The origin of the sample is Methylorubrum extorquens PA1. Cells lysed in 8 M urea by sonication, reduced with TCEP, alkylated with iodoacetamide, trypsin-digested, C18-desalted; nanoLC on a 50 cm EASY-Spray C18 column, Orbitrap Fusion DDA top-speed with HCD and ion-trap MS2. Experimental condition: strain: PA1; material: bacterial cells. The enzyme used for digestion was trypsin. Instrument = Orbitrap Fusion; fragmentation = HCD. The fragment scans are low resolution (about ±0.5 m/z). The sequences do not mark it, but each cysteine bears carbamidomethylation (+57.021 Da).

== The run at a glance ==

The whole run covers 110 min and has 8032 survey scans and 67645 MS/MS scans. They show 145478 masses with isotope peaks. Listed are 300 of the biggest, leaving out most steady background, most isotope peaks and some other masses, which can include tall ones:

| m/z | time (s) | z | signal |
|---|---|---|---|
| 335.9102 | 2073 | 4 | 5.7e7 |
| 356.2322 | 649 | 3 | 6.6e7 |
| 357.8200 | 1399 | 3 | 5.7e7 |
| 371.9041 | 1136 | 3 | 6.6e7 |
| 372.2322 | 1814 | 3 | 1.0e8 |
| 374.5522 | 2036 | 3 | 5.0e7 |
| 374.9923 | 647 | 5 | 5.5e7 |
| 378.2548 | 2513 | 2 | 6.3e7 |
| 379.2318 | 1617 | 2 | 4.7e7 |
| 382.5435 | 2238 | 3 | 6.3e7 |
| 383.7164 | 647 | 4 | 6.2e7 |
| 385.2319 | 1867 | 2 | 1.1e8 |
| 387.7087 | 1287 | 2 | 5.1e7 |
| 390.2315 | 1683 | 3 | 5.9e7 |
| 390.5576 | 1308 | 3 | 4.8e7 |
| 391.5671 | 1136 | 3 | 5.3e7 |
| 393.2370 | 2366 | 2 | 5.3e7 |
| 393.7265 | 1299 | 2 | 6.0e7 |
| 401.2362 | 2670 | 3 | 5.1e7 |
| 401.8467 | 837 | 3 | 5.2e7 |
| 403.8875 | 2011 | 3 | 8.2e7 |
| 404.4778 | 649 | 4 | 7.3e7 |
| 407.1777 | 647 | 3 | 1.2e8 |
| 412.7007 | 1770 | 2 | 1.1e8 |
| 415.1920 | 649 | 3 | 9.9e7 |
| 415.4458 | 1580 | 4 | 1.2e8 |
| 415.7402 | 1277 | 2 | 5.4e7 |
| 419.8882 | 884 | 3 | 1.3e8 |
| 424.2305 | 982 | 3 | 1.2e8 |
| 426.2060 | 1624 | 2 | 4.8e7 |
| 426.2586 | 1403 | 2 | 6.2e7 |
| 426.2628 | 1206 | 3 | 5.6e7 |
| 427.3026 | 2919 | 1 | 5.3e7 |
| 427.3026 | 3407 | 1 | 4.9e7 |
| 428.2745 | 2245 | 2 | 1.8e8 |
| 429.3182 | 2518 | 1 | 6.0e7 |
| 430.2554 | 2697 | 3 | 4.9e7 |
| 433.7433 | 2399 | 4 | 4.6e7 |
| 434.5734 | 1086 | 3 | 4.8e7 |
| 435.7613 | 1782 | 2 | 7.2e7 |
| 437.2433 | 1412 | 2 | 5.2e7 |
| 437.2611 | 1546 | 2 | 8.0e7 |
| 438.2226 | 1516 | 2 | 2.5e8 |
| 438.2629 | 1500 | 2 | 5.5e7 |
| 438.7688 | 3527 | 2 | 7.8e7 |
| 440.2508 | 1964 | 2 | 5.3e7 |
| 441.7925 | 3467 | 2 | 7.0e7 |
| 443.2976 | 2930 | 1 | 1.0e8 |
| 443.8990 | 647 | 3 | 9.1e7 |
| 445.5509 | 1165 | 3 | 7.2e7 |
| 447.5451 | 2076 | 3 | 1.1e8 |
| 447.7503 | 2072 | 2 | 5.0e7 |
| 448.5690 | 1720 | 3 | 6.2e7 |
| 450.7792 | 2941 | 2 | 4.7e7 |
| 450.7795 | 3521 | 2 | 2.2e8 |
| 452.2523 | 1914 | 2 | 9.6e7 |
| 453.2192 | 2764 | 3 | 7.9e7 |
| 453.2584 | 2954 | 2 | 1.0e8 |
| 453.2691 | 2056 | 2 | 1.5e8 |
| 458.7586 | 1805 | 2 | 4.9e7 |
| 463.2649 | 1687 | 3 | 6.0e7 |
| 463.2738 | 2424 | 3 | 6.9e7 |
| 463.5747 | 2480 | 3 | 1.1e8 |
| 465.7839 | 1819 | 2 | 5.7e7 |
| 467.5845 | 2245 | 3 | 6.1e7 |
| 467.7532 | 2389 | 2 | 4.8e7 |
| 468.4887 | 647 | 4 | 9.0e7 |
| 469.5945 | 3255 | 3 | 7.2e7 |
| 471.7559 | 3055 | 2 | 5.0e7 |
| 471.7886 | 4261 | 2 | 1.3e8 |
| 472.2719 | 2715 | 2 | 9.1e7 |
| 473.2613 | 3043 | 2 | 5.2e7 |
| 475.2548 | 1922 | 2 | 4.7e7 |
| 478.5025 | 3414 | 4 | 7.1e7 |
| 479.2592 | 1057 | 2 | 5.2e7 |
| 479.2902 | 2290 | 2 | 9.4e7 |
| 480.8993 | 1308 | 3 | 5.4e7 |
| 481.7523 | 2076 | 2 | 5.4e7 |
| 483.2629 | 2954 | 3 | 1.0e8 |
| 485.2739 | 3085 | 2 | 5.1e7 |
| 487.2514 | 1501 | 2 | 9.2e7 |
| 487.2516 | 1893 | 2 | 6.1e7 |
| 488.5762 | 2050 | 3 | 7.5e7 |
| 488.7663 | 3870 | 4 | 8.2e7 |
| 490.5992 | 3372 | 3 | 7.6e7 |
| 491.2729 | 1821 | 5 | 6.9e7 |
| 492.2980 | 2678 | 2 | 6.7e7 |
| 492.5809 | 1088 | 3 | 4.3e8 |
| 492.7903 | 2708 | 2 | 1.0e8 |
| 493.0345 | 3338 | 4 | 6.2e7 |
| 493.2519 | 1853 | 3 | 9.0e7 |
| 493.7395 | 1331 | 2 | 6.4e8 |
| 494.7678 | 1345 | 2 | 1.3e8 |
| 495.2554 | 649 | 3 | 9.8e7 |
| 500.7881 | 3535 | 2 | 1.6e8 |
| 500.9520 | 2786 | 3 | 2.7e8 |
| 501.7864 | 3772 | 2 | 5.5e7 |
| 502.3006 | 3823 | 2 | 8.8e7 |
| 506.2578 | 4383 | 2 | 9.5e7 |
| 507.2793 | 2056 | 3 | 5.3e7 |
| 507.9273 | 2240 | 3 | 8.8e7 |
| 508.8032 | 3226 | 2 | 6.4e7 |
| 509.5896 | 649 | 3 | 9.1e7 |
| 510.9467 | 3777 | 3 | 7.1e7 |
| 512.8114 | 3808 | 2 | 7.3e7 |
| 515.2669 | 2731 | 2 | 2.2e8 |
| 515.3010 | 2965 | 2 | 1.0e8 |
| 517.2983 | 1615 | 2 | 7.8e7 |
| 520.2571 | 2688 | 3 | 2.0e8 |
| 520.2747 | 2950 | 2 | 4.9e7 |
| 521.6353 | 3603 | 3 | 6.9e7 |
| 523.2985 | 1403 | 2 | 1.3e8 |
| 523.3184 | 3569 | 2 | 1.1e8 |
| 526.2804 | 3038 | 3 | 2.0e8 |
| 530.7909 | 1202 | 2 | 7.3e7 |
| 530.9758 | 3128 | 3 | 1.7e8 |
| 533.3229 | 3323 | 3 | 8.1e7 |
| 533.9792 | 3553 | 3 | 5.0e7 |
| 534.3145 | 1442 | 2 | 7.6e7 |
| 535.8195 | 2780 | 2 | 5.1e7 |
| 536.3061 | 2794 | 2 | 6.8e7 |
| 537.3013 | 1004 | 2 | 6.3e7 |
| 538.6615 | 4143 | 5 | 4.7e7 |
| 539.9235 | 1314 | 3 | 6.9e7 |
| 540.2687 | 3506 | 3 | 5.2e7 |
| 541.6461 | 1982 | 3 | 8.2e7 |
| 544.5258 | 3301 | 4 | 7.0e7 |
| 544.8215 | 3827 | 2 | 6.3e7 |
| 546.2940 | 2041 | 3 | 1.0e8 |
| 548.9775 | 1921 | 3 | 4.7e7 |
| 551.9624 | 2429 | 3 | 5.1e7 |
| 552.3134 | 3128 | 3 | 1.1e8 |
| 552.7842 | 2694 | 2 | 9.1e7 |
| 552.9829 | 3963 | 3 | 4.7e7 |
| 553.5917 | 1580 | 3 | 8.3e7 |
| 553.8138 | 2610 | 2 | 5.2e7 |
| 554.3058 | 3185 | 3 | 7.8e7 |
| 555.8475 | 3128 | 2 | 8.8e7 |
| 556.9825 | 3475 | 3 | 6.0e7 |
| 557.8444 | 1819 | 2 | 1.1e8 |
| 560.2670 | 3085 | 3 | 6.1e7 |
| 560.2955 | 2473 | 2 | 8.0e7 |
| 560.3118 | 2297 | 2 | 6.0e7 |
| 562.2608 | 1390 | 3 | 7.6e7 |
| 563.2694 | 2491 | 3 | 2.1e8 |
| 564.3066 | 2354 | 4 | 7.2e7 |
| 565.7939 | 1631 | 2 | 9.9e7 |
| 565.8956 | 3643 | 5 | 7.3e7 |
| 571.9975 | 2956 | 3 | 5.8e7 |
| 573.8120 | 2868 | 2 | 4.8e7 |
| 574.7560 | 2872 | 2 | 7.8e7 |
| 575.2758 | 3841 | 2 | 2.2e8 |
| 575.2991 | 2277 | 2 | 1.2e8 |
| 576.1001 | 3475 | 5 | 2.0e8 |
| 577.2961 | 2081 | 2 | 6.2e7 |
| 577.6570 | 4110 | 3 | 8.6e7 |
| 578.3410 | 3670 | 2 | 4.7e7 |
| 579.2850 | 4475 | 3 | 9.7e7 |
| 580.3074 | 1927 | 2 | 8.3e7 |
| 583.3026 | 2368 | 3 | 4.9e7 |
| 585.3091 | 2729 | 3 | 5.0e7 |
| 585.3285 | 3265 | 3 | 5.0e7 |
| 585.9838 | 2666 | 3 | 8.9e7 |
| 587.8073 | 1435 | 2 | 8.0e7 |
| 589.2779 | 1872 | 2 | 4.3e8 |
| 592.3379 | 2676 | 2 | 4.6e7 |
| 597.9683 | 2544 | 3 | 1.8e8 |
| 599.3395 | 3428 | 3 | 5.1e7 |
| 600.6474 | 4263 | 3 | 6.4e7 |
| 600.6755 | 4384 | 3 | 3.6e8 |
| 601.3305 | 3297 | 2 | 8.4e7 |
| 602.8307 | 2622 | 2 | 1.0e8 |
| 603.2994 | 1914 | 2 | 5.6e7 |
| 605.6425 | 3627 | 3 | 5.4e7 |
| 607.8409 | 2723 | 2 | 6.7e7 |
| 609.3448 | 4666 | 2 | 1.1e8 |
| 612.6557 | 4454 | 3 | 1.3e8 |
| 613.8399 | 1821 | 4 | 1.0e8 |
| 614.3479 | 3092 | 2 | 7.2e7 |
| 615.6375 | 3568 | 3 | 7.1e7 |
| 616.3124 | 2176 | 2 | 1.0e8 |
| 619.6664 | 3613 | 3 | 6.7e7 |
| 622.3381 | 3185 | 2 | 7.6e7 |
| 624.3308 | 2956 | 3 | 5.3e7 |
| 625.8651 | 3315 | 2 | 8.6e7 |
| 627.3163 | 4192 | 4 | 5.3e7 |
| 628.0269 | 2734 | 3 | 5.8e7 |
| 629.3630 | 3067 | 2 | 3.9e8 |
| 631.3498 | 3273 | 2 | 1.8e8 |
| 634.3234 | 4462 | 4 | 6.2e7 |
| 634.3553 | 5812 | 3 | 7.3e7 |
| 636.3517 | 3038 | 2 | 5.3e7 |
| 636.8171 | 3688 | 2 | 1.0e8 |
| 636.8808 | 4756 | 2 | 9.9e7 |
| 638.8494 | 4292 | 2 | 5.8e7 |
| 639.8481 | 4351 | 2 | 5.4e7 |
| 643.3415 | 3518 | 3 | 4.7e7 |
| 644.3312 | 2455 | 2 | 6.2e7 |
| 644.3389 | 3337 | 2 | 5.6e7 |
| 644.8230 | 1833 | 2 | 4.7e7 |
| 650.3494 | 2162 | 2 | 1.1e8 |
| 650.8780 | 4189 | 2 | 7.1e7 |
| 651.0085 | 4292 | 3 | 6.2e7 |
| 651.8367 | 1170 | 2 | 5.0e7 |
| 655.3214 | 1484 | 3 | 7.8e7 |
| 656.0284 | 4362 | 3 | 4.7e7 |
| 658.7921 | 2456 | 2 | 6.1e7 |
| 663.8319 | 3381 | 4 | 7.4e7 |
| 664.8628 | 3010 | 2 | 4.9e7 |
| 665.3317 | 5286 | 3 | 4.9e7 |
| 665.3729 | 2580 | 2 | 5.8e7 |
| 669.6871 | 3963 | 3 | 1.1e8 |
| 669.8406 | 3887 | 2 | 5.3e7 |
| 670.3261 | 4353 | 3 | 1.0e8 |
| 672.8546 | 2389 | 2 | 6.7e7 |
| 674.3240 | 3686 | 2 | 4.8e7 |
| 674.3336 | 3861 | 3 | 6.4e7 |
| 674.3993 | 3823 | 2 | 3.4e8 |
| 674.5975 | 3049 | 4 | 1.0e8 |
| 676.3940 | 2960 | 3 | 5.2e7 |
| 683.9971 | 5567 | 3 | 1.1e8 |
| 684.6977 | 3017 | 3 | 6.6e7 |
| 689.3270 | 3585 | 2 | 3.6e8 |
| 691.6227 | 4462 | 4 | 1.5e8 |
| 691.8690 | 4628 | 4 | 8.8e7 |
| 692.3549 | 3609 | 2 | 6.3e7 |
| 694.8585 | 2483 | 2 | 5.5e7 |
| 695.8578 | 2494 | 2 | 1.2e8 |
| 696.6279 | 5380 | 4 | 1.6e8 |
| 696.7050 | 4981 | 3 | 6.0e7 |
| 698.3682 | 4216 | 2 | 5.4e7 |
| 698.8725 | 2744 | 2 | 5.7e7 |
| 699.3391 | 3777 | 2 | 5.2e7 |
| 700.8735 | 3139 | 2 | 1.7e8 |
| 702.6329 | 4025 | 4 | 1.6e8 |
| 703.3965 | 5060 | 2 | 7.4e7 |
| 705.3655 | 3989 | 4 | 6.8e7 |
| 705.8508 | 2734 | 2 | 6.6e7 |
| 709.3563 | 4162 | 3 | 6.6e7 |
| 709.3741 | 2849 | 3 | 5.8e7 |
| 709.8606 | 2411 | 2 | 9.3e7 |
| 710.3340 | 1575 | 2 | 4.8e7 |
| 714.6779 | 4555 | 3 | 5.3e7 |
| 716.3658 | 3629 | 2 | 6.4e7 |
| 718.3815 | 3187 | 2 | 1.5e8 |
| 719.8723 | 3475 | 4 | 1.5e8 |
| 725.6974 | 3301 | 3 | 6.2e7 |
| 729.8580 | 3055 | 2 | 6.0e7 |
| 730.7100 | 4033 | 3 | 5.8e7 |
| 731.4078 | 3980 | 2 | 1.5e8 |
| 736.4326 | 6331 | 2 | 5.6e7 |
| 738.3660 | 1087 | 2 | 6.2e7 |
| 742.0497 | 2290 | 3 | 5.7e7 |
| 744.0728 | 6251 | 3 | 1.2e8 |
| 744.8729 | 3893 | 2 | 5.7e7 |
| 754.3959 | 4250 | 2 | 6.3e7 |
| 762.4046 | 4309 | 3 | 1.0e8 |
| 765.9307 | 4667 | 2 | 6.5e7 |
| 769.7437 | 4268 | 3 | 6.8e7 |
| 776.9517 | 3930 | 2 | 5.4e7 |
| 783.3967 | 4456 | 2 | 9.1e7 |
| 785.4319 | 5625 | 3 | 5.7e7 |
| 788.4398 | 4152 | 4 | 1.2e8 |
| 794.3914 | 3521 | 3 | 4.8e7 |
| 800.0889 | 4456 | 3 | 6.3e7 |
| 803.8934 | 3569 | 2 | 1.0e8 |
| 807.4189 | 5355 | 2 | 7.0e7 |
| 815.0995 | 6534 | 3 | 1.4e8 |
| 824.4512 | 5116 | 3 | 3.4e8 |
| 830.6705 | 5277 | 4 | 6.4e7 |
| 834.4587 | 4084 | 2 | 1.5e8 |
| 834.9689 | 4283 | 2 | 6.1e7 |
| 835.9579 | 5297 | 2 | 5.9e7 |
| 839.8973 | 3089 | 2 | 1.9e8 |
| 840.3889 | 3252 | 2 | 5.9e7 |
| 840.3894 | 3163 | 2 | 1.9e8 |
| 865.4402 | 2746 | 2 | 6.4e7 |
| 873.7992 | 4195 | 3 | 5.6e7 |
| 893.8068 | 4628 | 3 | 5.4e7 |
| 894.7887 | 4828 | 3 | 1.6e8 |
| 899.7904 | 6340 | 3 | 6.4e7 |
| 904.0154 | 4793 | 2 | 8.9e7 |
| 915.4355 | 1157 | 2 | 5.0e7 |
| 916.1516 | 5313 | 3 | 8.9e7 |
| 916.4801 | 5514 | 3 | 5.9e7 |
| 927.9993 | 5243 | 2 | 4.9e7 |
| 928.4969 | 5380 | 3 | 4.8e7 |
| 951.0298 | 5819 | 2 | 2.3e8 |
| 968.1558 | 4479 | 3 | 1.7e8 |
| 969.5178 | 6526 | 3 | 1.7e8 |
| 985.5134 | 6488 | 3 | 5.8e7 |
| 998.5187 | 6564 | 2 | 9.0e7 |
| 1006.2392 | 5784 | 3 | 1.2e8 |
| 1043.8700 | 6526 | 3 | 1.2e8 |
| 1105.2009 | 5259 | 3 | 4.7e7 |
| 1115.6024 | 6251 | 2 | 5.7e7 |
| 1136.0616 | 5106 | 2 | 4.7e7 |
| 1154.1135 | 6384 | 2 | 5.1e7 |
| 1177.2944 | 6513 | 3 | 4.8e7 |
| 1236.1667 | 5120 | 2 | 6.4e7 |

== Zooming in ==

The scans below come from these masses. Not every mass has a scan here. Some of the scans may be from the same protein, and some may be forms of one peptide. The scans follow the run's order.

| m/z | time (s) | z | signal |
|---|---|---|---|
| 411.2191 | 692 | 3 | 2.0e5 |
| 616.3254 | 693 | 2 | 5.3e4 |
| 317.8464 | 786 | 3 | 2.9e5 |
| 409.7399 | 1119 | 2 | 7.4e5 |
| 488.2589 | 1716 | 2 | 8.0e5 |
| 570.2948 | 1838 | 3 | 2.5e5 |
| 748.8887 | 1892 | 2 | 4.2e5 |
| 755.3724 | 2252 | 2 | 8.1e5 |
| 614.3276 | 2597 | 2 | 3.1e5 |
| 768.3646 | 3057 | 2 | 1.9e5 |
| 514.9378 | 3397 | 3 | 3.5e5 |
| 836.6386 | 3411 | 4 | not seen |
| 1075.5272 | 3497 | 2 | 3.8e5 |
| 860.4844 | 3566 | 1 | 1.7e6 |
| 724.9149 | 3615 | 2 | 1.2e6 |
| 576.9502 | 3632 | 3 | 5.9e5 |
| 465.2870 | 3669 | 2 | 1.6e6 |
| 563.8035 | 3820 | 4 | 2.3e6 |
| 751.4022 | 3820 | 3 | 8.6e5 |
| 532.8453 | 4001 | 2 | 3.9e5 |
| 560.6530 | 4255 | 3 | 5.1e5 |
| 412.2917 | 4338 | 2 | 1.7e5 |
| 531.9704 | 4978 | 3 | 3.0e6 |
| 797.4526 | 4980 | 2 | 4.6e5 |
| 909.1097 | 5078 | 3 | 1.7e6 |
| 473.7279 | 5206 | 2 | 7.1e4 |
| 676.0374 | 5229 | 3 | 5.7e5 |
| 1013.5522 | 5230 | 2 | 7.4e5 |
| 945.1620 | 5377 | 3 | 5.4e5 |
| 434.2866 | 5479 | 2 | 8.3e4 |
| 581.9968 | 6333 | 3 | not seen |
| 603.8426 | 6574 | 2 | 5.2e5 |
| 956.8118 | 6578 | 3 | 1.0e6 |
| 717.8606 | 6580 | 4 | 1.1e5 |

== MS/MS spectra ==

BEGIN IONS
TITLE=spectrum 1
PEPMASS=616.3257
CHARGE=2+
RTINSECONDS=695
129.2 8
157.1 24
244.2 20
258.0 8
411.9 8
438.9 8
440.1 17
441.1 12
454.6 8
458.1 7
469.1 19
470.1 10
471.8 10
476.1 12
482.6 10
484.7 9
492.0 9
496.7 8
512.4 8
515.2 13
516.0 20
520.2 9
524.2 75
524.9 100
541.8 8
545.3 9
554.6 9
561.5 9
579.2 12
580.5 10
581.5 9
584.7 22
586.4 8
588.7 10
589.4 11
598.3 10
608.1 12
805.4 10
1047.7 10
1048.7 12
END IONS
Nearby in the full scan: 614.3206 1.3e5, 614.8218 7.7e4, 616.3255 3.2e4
Possible peptides: {"ALPAGHSEPQPK": "99%"}
Source protein: Esterase (BK022_18400, A0A1S1P2K8, Methylorubrum extorquens)
Identified fragments: y10^2+ (524.2); a2 (157.1); y2 (244.2); y4 (469.1); y8^2+ (440.1); parent-NH3^2+ (608.1); y10 (1047.7); y5 (598.3); y7-NH3 (805.4); y1-H2O (129.2); y7^2+ (411.9)

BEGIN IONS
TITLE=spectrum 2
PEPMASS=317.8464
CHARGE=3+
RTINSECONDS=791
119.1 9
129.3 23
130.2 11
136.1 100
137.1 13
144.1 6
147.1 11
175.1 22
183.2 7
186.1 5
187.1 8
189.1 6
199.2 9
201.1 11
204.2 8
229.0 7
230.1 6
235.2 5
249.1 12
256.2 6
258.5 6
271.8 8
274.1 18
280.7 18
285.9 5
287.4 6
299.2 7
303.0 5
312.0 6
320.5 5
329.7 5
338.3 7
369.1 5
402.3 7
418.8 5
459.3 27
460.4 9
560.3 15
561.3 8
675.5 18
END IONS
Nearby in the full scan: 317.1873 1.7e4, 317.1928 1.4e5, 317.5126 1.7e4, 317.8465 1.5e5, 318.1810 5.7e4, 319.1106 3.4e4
Possible peptides: {"YIDTGKVR": "99%"}
Source protein: Thioredoxin domain-containing protein (TK0001_2558, A0A2N9APU6, Methylorubrum extorquens)
Identified fragments: immonium Y (136.1); y4 (459.3); y1 (175.1); y5^2+ (280.7); y2 (274.1); y6 (675.5); y5 (560.3); a2 (249.1); y4 M+1 (460.4); y5-H2O^2+ (271.8); y3 (402.3); y6^2+ (338.3); y2-H2O (256.2)

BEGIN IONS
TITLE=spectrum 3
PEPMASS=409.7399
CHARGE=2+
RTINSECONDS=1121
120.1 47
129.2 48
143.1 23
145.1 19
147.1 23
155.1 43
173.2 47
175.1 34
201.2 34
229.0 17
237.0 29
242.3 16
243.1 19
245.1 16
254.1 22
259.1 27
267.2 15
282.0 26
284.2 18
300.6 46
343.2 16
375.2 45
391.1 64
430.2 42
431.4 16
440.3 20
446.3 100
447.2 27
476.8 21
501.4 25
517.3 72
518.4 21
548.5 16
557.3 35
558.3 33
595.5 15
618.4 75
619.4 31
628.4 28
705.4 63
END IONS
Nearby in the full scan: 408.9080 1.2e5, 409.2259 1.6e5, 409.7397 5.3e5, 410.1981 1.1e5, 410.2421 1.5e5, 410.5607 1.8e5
Possible peptides: {"LSTAAVTR": "99%"}
Source protein: Putative pre-16S rRNA nuclease (BK022_19520, A0A1S1P642, Methylorubrum extorquens)
Identified fragments: y4 (446.3); y6 (618.4); y5 (517.3); y7 (705.4); a2 (173.2); y3 (375.2); y1 (175.1); b2 (201.2); y6 M+1 (619.4); y2-NH3 or y5^2+ (259.1); y4 M+1 (447.2); y5 M+1 (518.4); b3-H2O (284.2)

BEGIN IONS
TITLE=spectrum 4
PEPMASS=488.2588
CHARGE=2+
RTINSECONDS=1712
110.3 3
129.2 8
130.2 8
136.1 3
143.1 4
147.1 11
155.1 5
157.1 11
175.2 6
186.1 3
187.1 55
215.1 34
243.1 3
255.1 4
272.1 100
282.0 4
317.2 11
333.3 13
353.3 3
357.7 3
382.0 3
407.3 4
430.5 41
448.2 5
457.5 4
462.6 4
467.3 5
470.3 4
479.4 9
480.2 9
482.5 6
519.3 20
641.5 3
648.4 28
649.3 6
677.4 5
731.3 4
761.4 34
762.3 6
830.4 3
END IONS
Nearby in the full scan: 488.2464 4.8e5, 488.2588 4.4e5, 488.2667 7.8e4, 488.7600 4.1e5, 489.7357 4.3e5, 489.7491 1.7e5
Possible peptides: {"TLIEADASR": "99%"}
Source protein: Putative pre-16S rRNA nuclease (BK022_19520, A0A1S1P642, Methylorubrum extorquens)
Identified fragments: a2 (187.1); y7 (761.4); b2 (215.1); y6 (648.4); y5 (519.3); y3 (333.3); y1-H2O (157.1); parent-NH3^2+ (480.2); parent-H2O^2+ (479.4); y7 M+1 (762.3); y6 M+1 (649.3); y1 (175.2); y4 (448.2)

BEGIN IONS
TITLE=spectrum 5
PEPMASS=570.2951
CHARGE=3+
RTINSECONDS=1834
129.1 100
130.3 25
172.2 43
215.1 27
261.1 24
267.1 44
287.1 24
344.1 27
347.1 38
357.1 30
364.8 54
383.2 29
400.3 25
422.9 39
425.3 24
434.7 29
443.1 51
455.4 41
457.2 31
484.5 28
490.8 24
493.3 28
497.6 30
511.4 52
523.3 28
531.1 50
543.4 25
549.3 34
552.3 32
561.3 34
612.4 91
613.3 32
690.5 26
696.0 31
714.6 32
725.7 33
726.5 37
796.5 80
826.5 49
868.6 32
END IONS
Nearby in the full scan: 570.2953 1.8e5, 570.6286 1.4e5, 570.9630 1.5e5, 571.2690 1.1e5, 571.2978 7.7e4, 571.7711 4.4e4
Possible peptides: {"AKLSPGCQAAITSYNK": "99%"}
Source protein: 3',5'-cyclic-nucleotide phosphodiesterase (BK022_18900, A0A1S1P2Y7, Methylorubrum extorquens)
Identified fragments: y5 (612.4); y7 (796.5); y4 (511.4); a2 (172.2); b11^2+ (549.3); y6 (725.7); b7 (714.6); y5 M+1 (613.3); b9^2+ (457.2); b5 (497.6); y8^2+ (434.7); b4 (400.3); y8-H2O^2+ (425.3); y2 (261.1)

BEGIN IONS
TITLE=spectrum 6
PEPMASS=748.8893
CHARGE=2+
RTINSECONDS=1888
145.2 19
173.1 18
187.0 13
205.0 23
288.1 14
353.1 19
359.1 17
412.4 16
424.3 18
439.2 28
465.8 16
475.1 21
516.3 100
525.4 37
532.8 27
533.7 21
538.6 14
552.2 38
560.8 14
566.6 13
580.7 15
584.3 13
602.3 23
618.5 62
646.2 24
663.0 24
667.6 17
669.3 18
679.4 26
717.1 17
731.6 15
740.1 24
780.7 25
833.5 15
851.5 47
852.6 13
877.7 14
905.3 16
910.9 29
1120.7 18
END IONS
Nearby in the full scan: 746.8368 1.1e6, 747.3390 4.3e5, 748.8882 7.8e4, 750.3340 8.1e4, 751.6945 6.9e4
Possible peptides: {"ATPSARPVAPTATADA": "99%"}
Source protein: Glycosyltransferase family 2 protein (KEC54_23610, A0AAX3WEN4, Methylorubrum extorquens)
Identified fragments: b11-H2O^2+ (516.3); b9 (851.5); b11^2+ (525.4); b8 (780.7); parent-H2O^2+ (740.1); y7 (646.2); y14^2+ (663.0); y2 (205.0); a2 (145.2); b2 (173.1); b12 (1120.7); y4-H2O (359.1); b9-H2O (833.5); b12^2+ (560.8); y2-H2O (187.0); b6 (584.3); b9 M+1 (852.6)

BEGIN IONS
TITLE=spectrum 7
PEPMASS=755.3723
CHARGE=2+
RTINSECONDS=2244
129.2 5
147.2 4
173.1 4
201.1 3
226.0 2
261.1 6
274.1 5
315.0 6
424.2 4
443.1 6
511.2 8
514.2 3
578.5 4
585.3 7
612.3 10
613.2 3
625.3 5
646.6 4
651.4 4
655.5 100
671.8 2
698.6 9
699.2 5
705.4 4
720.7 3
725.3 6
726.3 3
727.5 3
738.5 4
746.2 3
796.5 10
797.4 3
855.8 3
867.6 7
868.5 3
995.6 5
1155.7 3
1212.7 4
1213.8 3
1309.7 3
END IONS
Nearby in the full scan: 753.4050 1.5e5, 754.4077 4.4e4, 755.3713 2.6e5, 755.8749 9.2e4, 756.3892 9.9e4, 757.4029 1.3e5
Against scan 5, the neutral mass is about 199.13 Da lighter. The peaks in common include scan 5's y2, y4, y5, y6 and y7. Moved by the same mass: that scan's b4 to 201.1 (b2 here).
Possible peptides: {"LSPGCQAAITSYNK": "99%"}
Source protein: 3',5'-cyclic-nucleotide phosphodiesterase (BK022_18900, A0A1S1P2Y7, Methylorubrum extorquens)
Identified fragments: y12^2+ (655.5); y7 (796.5); y5 (612.3); y13^2+ (698.6); y4 (511.2); y8 (867.6); y6 (725.3); y2 (261.1); y1-H2O (129.2); b6-H2O (625.3); y9 (995.6); y11 (1212.7); y10^2+ (578.5); a2 (173.1); y3 (424.2); y1 (147.2); y12 (1309.7); y8 M+1 (868.5); b2 (201.1); y11 M+1 (1213.8); y6 M+1 (726.3); y7 M+1 (797.4); y10 (1155.7); y5 M+1 (613.2)

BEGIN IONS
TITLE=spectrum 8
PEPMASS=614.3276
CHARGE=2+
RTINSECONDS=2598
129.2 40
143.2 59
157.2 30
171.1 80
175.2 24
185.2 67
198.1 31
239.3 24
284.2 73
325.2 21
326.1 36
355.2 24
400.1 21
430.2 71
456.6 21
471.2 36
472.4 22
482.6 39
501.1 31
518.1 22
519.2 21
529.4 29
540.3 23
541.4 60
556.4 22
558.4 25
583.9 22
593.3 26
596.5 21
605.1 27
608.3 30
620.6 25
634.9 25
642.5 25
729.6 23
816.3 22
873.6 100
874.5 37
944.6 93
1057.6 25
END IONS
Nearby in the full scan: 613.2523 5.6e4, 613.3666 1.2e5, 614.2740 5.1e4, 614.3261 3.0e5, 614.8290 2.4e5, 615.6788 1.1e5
Possible peptides: {"AVLAGSNGGAPWK": "99%"}
Source protein: Uroporphyrinogen-III C-methyltransferase (cobA, A0AAX3WBM1, Methylorubrum extorquens)
Identified fragments: y9 (873.6); y10 (944.6); b2 (171.1); b3 (284.2); y3 (430.2); a2 (143.2); y1-H2O (129.2); y9 M+1 (874.5); y4 (501.1); y11^2+ (529.4); parent-H2O^2+ (605.1); y5 (558.4); y11 (1057.6); a8 (642.5); b4 (355.2); y7 (729.6); y5-H2O (540.3); y8 (816.3)

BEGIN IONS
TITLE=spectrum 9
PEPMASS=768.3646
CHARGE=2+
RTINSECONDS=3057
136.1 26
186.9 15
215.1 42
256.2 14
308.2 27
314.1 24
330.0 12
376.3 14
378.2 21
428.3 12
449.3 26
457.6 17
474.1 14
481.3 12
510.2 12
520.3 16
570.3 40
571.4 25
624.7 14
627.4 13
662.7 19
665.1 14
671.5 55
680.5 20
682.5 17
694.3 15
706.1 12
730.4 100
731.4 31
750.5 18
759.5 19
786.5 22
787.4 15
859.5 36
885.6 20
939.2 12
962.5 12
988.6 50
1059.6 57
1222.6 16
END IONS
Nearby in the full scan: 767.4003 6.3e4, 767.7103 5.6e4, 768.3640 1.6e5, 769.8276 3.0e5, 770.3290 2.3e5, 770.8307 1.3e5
Possible peptides: {"VDVYAEEPSEELR": "99%"}
Source protein: Uroporphyrinogen-III C-methyltransferase (cobA, A0AAX3WBM1, Methylorubrum extorquens)
Identified fragments: y6 (730.4); y9 (1059.6); y8 (988.6); b2 (215.1); y7 (859.5); y6 M+1 (731.4); immonium Y (136.1); a4 (449.3); b3 (314.1); parent-H2O^2+ (759.5); a5 (520.3); y10 (1222.6); a9 (962.5)

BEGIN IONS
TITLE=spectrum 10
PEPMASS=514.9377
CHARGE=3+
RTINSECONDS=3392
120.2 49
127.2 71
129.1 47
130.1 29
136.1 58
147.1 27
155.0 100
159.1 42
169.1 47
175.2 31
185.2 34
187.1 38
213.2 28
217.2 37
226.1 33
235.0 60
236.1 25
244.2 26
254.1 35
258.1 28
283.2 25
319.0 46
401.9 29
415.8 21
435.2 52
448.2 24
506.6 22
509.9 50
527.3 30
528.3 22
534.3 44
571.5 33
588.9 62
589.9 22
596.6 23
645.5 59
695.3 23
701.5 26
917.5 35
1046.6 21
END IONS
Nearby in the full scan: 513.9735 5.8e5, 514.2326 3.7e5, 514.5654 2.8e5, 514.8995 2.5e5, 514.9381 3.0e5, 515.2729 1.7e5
Possible peptides: {"GPVLMQDYHLIEK": "99%"}
Source protein: catalase (BK022_03485, A0A1S1P8Z5, Methylorubrum extorquens)
Identified fragments: b2 (155.0); a2 (127.2); y9^2+ (588.9); y10^2+ (645.5); immonium Y (136.1); y1-H2O (129.1); y7 (917.5); b3 (254.1); a3 (226.1); y6^2+ (401.9); y2-H2O (258.1); y1 (147.1); y11^2+ (695.3)

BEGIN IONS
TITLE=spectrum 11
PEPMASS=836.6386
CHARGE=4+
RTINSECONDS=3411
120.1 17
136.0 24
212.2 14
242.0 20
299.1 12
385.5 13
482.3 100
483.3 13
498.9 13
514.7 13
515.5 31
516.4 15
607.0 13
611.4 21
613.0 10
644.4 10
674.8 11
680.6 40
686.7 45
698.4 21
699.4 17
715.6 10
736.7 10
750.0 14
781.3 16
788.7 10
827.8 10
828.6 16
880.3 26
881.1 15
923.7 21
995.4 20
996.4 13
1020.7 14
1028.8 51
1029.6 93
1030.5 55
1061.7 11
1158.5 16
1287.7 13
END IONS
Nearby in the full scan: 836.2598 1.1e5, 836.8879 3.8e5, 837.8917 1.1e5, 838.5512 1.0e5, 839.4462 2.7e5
Possible peptides: {"TDGNHGAQVDYEPNSFGGPKQDPSFSEPPLR": "90%"}
Source protein: catalase (BK022_03485, A0A1S1P8Z5, Methylorubrum extorquens)
Identified fragments: y4 (482.3); y9 (1029.6); y9 M+1 (1030.5); y19^2+ (1028.8); y19^3+ (686.7); y9^2+ (515.5); y16^2+ or b9 (880.3); immonium Y (136.0); y17^2+ (923.7); y5 (611.4); y6 (698.4); b10 (995.4); immonium F (120.1); b8 (781.3); b11 (1158.5); b14^2+ (750.0); b10 M+1 (996.4); y4 M+1 (483.3); b12 (1287.7); b12^2+ (644.4)

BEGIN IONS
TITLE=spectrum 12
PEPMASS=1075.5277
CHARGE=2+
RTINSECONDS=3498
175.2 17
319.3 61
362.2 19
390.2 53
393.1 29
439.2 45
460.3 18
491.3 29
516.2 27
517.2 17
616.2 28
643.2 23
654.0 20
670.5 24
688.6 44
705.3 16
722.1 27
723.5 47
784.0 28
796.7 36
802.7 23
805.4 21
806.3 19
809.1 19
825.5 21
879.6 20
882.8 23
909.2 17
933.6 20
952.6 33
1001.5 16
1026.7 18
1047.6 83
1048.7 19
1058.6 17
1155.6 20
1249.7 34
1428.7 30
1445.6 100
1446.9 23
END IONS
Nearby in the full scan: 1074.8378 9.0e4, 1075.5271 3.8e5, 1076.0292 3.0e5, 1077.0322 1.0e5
Possible peptides: {"LTTAFGNPVSDNQNSLTAGSR": "99%"}
Source protein: catalase (BK022_03485, A0A1S1P8Z5, Methylorubrum extorquens)
Identified fragments: y14 (1445.6); y10 (1047.6); y3 (319.3); y4 (390.2); y14^2+ (723.5); y12 (1249.7); y14-NH3 (1428.7); y5 (491.3); b5-H2O (516.2); y17^2+ (882.8); b8 (802.7); y8 (805.4); y9 (933.6); y16^2+ (809.1); y10 M+1 (1048.7); y1 (175.2); y18-H2O^2+ (909.2); b7 (705.3)

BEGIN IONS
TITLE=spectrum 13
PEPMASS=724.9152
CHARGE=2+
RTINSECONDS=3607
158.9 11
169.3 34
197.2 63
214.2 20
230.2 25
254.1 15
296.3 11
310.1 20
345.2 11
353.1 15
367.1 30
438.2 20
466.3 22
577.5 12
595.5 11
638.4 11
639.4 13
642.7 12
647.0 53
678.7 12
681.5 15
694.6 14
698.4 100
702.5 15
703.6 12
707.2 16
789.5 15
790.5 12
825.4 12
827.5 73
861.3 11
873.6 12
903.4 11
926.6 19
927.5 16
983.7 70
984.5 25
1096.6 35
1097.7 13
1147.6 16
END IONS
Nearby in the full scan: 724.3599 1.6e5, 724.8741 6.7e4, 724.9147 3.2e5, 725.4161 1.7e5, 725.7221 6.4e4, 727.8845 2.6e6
Possible peptides: {"GVPVLGVEPAANVAR": "99%"}
Source protein: Class I SAM-dependent methyltransferase (KEC54_04235, A0AAX3WH51, Methylorubrum extorquens)
Identified fragments: y7 (698.4); y8 (827.5); y10 (983.7); y13^2+ (647.0); y11 (1096.6); y10 M+1 (984.5); b5 (466.3); y9 (926.6); b3 (254.1); b4 (353.1); y11 M+1 (1097.7); y3 (345.2)

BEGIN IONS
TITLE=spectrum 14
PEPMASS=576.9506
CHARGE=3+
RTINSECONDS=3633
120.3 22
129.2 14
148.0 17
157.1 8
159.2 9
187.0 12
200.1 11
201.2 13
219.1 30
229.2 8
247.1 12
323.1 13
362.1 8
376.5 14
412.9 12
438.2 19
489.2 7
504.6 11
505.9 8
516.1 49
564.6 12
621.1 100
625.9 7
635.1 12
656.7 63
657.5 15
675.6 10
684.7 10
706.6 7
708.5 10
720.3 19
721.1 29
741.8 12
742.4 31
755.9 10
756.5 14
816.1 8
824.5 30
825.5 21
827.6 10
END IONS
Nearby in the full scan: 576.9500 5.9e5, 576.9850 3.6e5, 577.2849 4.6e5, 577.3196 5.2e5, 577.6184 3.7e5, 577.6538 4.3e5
Possible peptides: {"VFDVEEWPTHGGSLR": "99%"}
Source protein: Class I SAM-dependent methyltransferase (KEC54_04235, A0AAX3WH51, Methylorubrum extorquens)
Identified fragments: b10^2+ (621.1); a2 (219.1); y8 (824.5); immonium F (120.3); y13^2+ (741.8); b2 (247.1); y11^2+ (635.1); y8^2+ (412.9); y12^2+ (684.7); immonium W (159.2); b2-H2O (229.2); y1-H2O (157.1); b3 (362.1); y11-H2O^2+ (625.9); y5 (489.2)

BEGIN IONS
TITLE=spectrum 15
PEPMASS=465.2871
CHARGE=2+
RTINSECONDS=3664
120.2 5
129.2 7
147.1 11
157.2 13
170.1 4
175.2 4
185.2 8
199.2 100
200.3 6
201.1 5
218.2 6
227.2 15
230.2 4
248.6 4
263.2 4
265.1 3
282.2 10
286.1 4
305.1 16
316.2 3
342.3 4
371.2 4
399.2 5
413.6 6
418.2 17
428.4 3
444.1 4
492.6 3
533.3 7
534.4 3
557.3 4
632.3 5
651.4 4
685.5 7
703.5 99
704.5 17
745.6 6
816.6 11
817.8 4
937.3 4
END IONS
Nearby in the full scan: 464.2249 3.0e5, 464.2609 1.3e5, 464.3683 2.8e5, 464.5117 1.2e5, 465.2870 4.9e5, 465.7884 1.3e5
Possible peptides: {"LIGLDLGTK": "99%"}
Source protein: Putative pre-16S rRNA nuclease (BK022_19520, A0A1S1P642, Methylorubrum extorquens)
Identified fragments: a2 (199.2); y7 (703.5); y4 (418.2); y7 M+1 (704.5); y3 (305.1); b2 (227.2); y1 (147.1); y8 (816.6); y5 (533.3); y2-H2O (230.2); y5 M+1 (534.4)

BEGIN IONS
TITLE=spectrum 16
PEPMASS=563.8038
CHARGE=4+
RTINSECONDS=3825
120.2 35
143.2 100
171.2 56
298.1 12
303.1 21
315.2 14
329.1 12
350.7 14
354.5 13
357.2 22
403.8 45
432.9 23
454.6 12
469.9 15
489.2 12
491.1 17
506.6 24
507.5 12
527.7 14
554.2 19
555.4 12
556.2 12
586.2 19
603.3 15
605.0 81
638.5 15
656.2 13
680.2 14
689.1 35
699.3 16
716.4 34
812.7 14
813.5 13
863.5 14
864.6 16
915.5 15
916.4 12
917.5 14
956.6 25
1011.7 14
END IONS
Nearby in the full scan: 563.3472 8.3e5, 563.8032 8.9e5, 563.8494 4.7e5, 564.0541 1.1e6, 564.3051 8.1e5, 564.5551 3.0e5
Possible peptides: {"GLDTLKVESTPTFFINGEKR": "99%"}
Source protein: Thioredoxin domain-containing protein (TK0001_2558, A0A2N9APU6, Methylorubrum extorquens)
Identified fragments: a2 (143.2); y10^2+ (605.0); b2 (171.2); y10^3+ (403.8); immonium F (120.2); y6 (716.4); y2 (303.1); y5-NH3 (586.2); y12^2+ or y6-NH3 (699.3); a9 (915.5); y5 (603.3); y14^2+ (812.7); y7 (863.5); y4 (489.2); y9^2+ (556.2)

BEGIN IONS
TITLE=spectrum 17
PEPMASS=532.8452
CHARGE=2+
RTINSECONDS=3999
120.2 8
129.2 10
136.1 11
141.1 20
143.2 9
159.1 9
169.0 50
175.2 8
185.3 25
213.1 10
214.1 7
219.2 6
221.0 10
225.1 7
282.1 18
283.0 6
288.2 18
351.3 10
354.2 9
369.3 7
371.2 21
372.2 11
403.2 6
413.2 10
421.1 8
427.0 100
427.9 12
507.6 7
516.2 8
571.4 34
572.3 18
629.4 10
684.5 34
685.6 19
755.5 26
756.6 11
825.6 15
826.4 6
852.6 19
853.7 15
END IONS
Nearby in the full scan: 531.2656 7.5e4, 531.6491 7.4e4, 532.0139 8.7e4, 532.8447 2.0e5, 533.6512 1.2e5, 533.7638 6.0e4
Possible peptides: {"LVPALSIPVR": "99%"}
Source protein: Glycosyltransferase family 2 protein (KEC54_23610, A0AAX3WEN4, Methylorubrum extorquens)
Identified fragments: y8^2+ (427.0); y6 (684.5); y5 (571.4); y7 (755.5); a2 (185.3); y3 (371.2); y6 M+1 (685.6); y8 (852.6); y7 M+1 (756.6); b2 (213.1); y3-NH3 (354.2); y1 (175.2); y7-H2O^2+ (369.3)

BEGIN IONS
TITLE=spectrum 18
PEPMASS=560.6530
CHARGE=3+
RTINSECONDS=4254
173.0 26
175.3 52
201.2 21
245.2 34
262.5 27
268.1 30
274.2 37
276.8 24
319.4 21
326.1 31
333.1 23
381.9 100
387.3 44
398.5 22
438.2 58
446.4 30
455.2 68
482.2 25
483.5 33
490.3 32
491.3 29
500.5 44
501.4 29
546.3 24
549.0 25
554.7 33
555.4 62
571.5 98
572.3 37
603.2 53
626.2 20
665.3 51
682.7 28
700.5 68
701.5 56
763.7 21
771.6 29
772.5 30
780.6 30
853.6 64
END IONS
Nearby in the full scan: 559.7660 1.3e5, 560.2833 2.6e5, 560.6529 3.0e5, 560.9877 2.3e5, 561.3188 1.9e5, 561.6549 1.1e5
Possible peptides: {"QGRIPLDEAEALLVR": "99%"}
Source protein: DUF1186 domain-containing protein (KEC54_09360, A0AAX3WJG3, Methylorubrum extorquens)
Identified fragments: y5 (571.5); y6 (700.5); b8^2+ or b4 (455.2); b10^2+ (555.4); y1 (175.3); b6 (665.3); y3 (387.3); y4 (500.5); y5 M+1 (572.3); y2 (274.2); b7 (780.6); y7 (771.6); b10-H2O^2+ (546.3); b5^2+ (276.8)

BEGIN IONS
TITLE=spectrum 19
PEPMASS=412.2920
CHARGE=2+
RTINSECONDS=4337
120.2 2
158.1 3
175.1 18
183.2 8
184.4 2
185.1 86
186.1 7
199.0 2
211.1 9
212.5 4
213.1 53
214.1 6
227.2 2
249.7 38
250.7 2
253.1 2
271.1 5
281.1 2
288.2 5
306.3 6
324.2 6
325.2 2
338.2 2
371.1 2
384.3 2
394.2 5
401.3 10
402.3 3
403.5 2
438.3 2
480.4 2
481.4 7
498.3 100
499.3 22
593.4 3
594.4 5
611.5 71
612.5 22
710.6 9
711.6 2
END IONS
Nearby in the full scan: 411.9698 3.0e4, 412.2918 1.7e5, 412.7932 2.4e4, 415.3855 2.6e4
Possible peptides: {"LVLPLLR": "95%", "LVLPLIR": "5%"}
Leucine and isoleucine cannot be told apart here.
Source protein: Glycosyltransferase family 2 protein (KEC54_23610, A0AAX3WEN4, Methylorubrum extorquens)
Identified fragments for the leading candidate: y4 (498.3); a2 (185.1); y5 (611.5); b2 (213.1); y4^2+ (249.7); y5 M+1 (612.5); y4 M+1 (499.3); y1 (175.1); y3 (401.3); y6 (710.6); y4-NH3 (481.4); y5^2+ (306.3); y2 (288.2); y2-NH3 (271.1); y5-NH3 (594.4); y3 M+1 (402.3); y5-H2O (593.4); y1-NH3 (158.1); y6 M+1 (711.6)

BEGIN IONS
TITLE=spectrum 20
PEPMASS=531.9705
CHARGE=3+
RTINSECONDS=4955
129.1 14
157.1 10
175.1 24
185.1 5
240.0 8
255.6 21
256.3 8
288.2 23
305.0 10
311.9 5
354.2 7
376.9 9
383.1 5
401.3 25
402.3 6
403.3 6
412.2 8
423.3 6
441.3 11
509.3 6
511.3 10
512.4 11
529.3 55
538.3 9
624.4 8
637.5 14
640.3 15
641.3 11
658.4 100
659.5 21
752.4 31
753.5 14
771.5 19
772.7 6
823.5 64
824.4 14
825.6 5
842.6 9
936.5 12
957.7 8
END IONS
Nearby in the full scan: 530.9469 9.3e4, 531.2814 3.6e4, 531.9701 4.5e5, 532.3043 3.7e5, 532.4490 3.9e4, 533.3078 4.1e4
Possible peptides: {"KPQSPVDALEQLLR": "99%"}
Source protein: Thioredoxin domain-containing protein (TK0001_2558, A0A2N9APU6, Methylorubrum extorquens)
Identified fragments: y5 (658.4); b8 (823.5); y4 (529.3); b7 (752.4); y3 (401.3); y1 (175.1); y2 (288.2); y5 M+1 (659.5); y6 (771.5); b8 M+1 (824.4); b6 (637.5); b9 (936.5); y4-NH3 (512.4); b4 (441.3); y1-H2O (157.1); y4-H2O (511.3); b7^2+ (376.9); y7 (842.6); b5 (538.3); b8^2+ (412.2); y8 (957.7); b3 (354.2); y6 M+1 (772.7); b4-H2O (423.3); b8-H2O^2+ (403.3); y3 M+1 (402.3)

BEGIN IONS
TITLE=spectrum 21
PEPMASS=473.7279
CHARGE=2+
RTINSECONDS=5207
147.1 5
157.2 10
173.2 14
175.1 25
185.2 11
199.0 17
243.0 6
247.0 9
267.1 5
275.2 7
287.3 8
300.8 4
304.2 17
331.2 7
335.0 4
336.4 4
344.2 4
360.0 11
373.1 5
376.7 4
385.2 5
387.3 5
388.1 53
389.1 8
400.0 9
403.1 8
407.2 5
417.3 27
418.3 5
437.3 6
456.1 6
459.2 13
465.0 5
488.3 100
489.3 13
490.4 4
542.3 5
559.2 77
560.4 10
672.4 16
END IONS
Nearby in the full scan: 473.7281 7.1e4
Possible peptides: no reliable match

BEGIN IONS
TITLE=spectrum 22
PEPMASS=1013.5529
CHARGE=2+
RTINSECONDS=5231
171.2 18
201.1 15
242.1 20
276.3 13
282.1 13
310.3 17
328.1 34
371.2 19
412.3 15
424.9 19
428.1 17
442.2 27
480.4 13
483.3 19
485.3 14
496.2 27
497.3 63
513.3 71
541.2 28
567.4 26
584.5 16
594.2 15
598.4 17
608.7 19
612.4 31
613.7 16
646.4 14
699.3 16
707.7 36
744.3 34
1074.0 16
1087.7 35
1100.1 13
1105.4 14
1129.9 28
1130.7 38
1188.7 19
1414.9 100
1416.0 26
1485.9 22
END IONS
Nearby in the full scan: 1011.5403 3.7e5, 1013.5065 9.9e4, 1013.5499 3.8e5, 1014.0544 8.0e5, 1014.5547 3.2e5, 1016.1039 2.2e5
Possible peptides: {"AVAEGLAPETPALVVFNATR": "99%"}
Source protein: Uroporphyrinogen-III C-methyltransferase (cobA, A0AAX3WBM1, Methylorubrum extorquens)
Identified fragments: y13 (1414.9); a6 (513.3); y6 or y13^2+ (707.7); y10 (1087.7); b7 (612.4); b6 (541.2); y13 M+1 (1416.0); y14 (1485.9); b3 (242.1); y11 (1188.7); b4 (371.2); b2 (171.2); b5 (428.1); a7 (584.5); b7-H2O (594.2); y2 (276.3)

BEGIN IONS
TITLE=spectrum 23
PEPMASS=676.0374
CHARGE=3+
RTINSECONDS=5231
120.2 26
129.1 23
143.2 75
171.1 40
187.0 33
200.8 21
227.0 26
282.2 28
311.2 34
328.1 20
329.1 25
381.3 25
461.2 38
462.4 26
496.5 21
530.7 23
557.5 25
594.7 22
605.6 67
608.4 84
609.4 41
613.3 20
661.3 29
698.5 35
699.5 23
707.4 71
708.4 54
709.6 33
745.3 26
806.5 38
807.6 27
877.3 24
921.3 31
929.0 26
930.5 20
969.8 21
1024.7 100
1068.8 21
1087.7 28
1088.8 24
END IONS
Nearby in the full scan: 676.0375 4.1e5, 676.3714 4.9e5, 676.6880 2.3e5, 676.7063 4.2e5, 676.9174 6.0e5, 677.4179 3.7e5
Possible peptides: {"AVAEGLAPETPALVVFNATR": "90%"}
Source protein: Uroporphyrinogen-III C-methyltransferase (cobA, A0AAX3WBM1, Methylorubrum extorquens)
Identified fragments: y5 (608.4); a2 (143.2); y6 (707.4); y5 M+1 (609.4); b2 (171.1); y4 (461.2); y7 (806.5); y10 (1087.7); y18^2+ (929.0); immonium F (120.2); y3-H2O (329.1); y10 M+1 (1088.8); y11^2+ (594.7)

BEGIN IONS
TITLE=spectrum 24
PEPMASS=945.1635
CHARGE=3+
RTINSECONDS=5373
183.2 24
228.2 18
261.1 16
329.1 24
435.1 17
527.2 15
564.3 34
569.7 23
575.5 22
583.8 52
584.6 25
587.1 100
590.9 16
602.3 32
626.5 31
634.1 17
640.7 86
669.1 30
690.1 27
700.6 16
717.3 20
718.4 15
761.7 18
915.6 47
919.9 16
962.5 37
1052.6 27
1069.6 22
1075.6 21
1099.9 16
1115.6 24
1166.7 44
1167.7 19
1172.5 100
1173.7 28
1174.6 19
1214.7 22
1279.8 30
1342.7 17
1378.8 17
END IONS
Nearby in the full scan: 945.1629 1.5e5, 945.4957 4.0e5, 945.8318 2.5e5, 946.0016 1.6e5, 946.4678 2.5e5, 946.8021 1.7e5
Possible peptides: {"IVSLCATHAVGGLVIGLPLNMDGSEGPR": "90%"}
Source protein: Putative pre-16S rRNA nuclease (BK022_19520, A0A1S1P642, Methylorubrum extorquens)
Identified fragments: y11^2+ (587.1); y11 (1172.5); b13^2+ (640.7); b12^2+ (583.8); b12 (1166.7); y9 (962.5); y6 (602.3); b13 (1279.8); y11 M+1 (1173.7); b10 (1052.6); b14^2+ (690.1); y3 (329.1); y10 (1075.6); y7 (717.3); b12 M+1 (1167.7); b14 (1378.8); y13 (1342.7); y5-H2O or b10^2+ (527.2)

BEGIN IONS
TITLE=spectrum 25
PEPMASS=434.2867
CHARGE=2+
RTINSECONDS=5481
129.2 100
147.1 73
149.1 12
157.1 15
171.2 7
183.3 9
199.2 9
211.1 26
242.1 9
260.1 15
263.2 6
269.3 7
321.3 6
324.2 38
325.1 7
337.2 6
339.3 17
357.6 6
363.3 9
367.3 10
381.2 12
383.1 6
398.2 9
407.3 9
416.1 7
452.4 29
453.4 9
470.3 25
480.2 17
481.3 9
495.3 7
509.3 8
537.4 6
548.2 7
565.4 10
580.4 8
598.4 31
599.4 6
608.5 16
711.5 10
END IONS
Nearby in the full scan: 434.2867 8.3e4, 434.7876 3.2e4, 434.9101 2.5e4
Possible peptides: {"[Carbamyl]-IIKPILGA": "90%"}
Source protein: Thioredoxin domain-containing protein (TK0001_2558, A0A2N9APU6, Methylorubrum extorquens)
Identified fragments: a1 (129.2); y2 (147.1); y6 (598.4); y5-H2O (452.4); y5 (470.3); b5 (608.5); b1 (157.1); y3 (260.1); b3-NH3 (381.2); y7 (711.5); y5-H2O M+1 (453.4); b3 (398.2); y3-H2O or a2 (242.1); a5 or y6-H2O (580.4); b4 (495.3); y6 M+1 (599.4)

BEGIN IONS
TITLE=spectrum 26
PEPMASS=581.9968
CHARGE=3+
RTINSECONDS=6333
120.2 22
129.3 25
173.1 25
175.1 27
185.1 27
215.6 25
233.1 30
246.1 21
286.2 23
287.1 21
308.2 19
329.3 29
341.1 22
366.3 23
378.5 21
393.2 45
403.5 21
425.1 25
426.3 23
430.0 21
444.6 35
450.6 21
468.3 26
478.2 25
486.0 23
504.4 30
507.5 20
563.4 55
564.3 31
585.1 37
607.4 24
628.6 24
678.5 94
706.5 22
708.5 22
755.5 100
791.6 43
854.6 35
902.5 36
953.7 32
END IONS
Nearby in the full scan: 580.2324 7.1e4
Possible peptides: {"DRAELLGVVLDGLFAR": "99%"}
Source protein: Putative glycosyl transferase (TK0001_4075, A0A2N9ATL1, Methylorubrum extorquens)
Identified fragments: b7 (755.5); y6 (678.5); y5 (563.4); y3 (393.2); y7 (791.6); b5 (585.1); b8 (854.6); b9 (953.7); y1 (175.1); b9-H2O^2+ (468.3); immonium F (120.2); y2 (246.1); b7^2+ (378.5)

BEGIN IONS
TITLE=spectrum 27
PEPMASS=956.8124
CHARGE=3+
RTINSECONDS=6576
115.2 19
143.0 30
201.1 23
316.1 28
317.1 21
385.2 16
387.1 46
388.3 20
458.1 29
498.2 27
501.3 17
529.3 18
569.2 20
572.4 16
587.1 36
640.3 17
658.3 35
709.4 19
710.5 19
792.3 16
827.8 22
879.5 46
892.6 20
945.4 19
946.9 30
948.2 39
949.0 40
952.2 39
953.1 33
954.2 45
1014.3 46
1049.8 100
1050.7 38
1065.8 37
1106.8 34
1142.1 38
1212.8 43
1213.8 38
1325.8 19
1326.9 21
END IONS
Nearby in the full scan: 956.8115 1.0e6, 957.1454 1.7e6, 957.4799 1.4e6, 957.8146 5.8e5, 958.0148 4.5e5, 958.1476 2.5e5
Possible peptides: {"AAEDAEAIADEETNLLFWGLHALAAAR": "99%"}
Source protein: DUF1186 domain-containing protein (KEC54_09360, A0AAX3WJG3, Methylorubrum extorquens)
Identified fragments: y19^2+ (1049.8); b4 (387.1); y18^2+ (1014.3); y9 (879.5); y11 (1212.8); y11 M+1 (1213.8); y10 (1065.8); b6 (587.1); b7 (658.3); b2 (143.0); b5 (458.1); y15^2+ (827.8); b6-H2O (569.2); y12 (1325.8); y7 (709.4); y5 (501.3); b7-H2O (640.3); y6 (572.4)

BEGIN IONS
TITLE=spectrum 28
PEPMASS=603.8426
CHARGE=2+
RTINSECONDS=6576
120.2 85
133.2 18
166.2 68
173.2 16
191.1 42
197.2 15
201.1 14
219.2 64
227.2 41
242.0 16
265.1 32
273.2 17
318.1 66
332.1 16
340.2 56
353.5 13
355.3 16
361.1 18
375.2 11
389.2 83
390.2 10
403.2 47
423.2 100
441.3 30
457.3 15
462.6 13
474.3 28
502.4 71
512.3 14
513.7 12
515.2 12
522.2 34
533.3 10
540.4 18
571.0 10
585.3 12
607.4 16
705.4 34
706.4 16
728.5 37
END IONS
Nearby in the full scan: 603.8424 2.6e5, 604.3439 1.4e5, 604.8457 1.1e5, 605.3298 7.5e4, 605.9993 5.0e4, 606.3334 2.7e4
Possible peptides: {"FAVAIPELTVF": "99%"}
Source protein: Class I SAM-dependent methyltransferase (KEC54_04235, A0AAX3WH51, Methylorubrum extorquens)
Identified fragments: b4 (389.2); b5 (502.4); y1 (166.2); b3 (318.1); b2 (219.2); a2 (191.1); b7 (728.5); y6 (705.4); y2 (265.1); a5 (474.3); y6 M+1 (706.4); b2-H2O (201.1); b4 M+1 (390.2)

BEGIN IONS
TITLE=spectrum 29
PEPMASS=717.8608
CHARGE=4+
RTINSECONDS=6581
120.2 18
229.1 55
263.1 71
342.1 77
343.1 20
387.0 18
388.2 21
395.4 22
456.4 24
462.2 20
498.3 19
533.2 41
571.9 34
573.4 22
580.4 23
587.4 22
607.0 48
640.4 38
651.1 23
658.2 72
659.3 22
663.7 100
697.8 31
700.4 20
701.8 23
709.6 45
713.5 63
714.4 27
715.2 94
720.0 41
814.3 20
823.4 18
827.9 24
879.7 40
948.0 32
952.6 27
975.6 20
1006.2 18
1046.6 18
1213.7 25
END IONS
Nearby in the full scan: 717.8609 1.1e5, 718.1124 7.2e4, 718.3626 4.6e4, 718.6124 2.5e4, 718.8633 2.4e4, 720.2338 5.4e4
Same neutral mass as scan 27, in a different charge state and at about the same time. The peaks in common include scan 27's b4, b6, b7, y7, y9 and y15^2+.
Possible peptides: {"AAEDAEAIADEETNLLFWGLHALAAAR": "99%"}
Source protein: DUF1186 domain-containing protein (KEC54_09360, A0AAX3WJG3, Methylorubrum extorquens)
Identified fragments: y12^2+ (663.7); b7 (658.2); parent-H2O^4+ (713.5); y11^2+ (607.0); y7 (709.6); y13^2+ (720.0); y9 (879.7); b7-H2O (640.4); y15^2+ (827.9); b7 M+1 (659.3); b6 (587.4); y4 (388.2); y19^3+ (700.4); immonium F (120.2); b4 (387.0)

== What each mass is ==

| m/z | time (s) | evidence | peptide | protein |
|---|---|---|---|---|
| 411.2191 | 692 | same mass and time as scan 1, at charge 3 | ALPAGHSEPQPK | Esterase (A0A1S1P2K8) |
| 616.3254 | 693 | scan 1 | ALPAGHSEPQPK | Esterase (A0A1S1P2K8) |
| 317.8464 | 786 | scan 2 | YIDTGKVR | Thioredoxin domain-containing protein (A0A2N9APU6) |
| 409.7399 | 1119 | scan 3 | LSTAAVTR | Putative pre-16S rRNA nuclease (A0A1S1P642) |
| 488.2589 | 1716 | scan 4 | TLIEADASR | Putative pre-16S rRNA nuclease (A0A1S1P642) |
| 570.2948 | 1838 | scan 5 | AKLSPGCQAAITSYNK | 3',5'-cyclic-nucleotide phosphodiesterase (A0A1S1P2Y7) |
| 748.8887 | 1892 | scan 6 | ATPSARPVAPTATADA | Glycosyltransferase family 2 protein (A0AAX3WEN4) |
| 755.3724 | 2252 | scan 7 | LSPGCQAAITSYNK | 3',5'-cyclic-nucleotide phosphodiesterase (A0A1S1P2Y7) |
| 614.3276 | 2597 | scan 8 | AVLAGSNGGAPWK | cobA |
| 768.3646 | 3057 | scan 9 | VDVYAEEPSEELR | cobA |
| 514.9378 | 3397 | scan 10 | GPVLMQDYHLIEK | catalase (A0A1S1P8Z5) |
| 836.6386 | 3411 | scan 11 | TDGNHGAQVDYEPNSFGGPKQDPSFSEPPLR | catalase (A0A1S1P8Z5) |
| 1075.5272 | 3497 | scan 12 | LTTAFGNPVSDNQNSLTAGSR | catalase (A0A1S1P8Z5) |
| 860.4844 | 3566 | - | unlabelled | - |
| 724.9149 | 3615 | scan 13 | GVPVLGVEPAANVAR | Class I SAM-dependent methyltransferase (A0AAX3WH51) |
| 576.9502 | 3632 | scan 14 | VFDVEEWPTHGGSLR | Class I SAM-dependent methyltransferase (A0AAX3WH51) |
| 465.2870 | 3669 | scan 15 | LIGLDLGTK | Putative pre-16S rRNA nuclease (A0A1S1P642) |
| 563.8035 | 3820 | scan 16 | GLDTLKVESTPTFFINGEKR | Thioredoxin domain-containing protein (A0A2N9APU6) |
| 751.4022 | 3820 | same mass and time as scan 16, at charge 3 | GLDTLKVESTPTFFINGEKR | Thioredoxin domain-containing protein (A0A2N9APU6) |
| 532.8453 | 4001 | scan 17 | LVPALSIPVR | Glycosyltransferase family 2 protein (A0AAX3WEN4) |
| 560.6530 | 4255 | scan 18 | QGRIPLDEAEALLVR | DUF1186 domain-containing protein (A0AAX3WJG3) |
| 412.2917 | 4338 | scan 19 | LVLPLLR | Glycosyltransferase family 2 protein (A0AAX3WEN4) |
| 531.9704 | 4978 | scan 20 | KPQSPVDALEQLLR | Thioredoxin domain-containing protein (A0A2N9APU6) |
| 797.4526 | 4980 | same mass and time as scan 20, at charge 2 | KPQSPVDALEQLLR | Thioredoxin domain-containing protein (A0A2N9APU6) |
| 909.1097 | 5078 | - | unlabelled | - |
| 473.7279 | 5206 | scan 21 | unlabelled | - |
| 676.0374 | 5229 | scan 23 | AVAEGLAPETPALVVFNATR | cobA |
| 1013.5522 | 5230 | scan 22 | AVAEGLAPETPALVVFNATR | cobA |
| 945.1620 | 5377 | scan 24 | IVSLCATHAVGGLVIGLPLNMDGSEGPR | Putative pre-16S rRNA nuclease (A0A1S1P642) |
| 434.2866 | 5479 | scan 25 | [Carbamyl]-IIKPILGA | Thioredoxin domain-containing protein (A0A2N9APU6) |
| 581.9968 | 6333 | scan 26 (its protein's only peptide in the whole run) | DRAELLGVVLDGLFAR | Putative glycosyl transferase (A0A2N9ATL1) (rests on one peptide) |
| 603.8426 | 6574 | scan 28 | FAVAIPELTVF | Class I SAM-dependent methyltransferase (A0AAX3WH51) |
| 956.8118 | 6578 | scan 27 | AAEDAEAIADEETNLLFWGLHALAAAR | DUF1186 domain-containing protein (A0AAX3WJG3) |
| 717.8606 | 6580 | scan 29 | AAEDAEAIADEETNLLFWGLHALAAAR | DUF1186 domain-containing protein (A0AAX3WJG3) |

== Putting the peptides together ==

- Scans 2, 16, 20 and 25: 4 peptides of Thioredoxin domain-containing protein (TK0001_2558, A0A2N9APU6, Methylorubrum extorquens). These scans cover residues 84-91, 137-150, 179-198 and 210-217 of its 217 residues.
- Scans 3, 4, 15 and 24: 4 peptides of Putative pre-16S rRNA nuclease (BK022_19520, A0A1S1P642, Methylorubrum extorquens). These scans cover residues 19-27, 59-86 and 112-128 of its 165 residues.
- Scans 5 and 7: 2 peptides of 3',5'-cyclic-nucleotide phosphodiesterase (BK022_18900, A0A1S1P2Y7, Methylorubrum extorquens). These scans cover residues 62-77 of its 85 residues.
- Scans 6, 17 and 19: 3 peptides of Glycosyltransferase family 2 protein (KEC54_23610, A0AAX3WEN4, Methylorubrum extorquens). These scans cover residues 64-73, 357-363 and 371-386 of its 386 residues.
- Scans 8, 9, 22 and 23: 3 peptides of Uroporphyrinogen-III C-methyltransferase (cobA, A0AAX3WBM1, Methylorubrum extorquens). These scans cover residues 31-43, 54-66 and 413-432 of its 485 residues.
- Scans 10, 11 and 12: 3 peptides of catalase (BK022_03485, A0A1S1P8Z5, Methylorubrum extorquens). These scans cover residues 8-41 and 375-405 of its 490 residues.
- Scans 13, 14 and 28: 3 peptides of Class I SAM-dependent methyltransferase (KEC54_04235, A0AAX3WH51, Methylorubrum extorquens). These scans cover residues 121-135, 239-253 and 399-409 of its 409 residues.
- Scans 18, 27 and 29: 2 peptides of DUF1186 domain-containing protein (KEC54_09360, A0AAX3WJG3, Methylorubrum extorquens). These scans cover residues 41-67 and 140-154 of its 291 residues.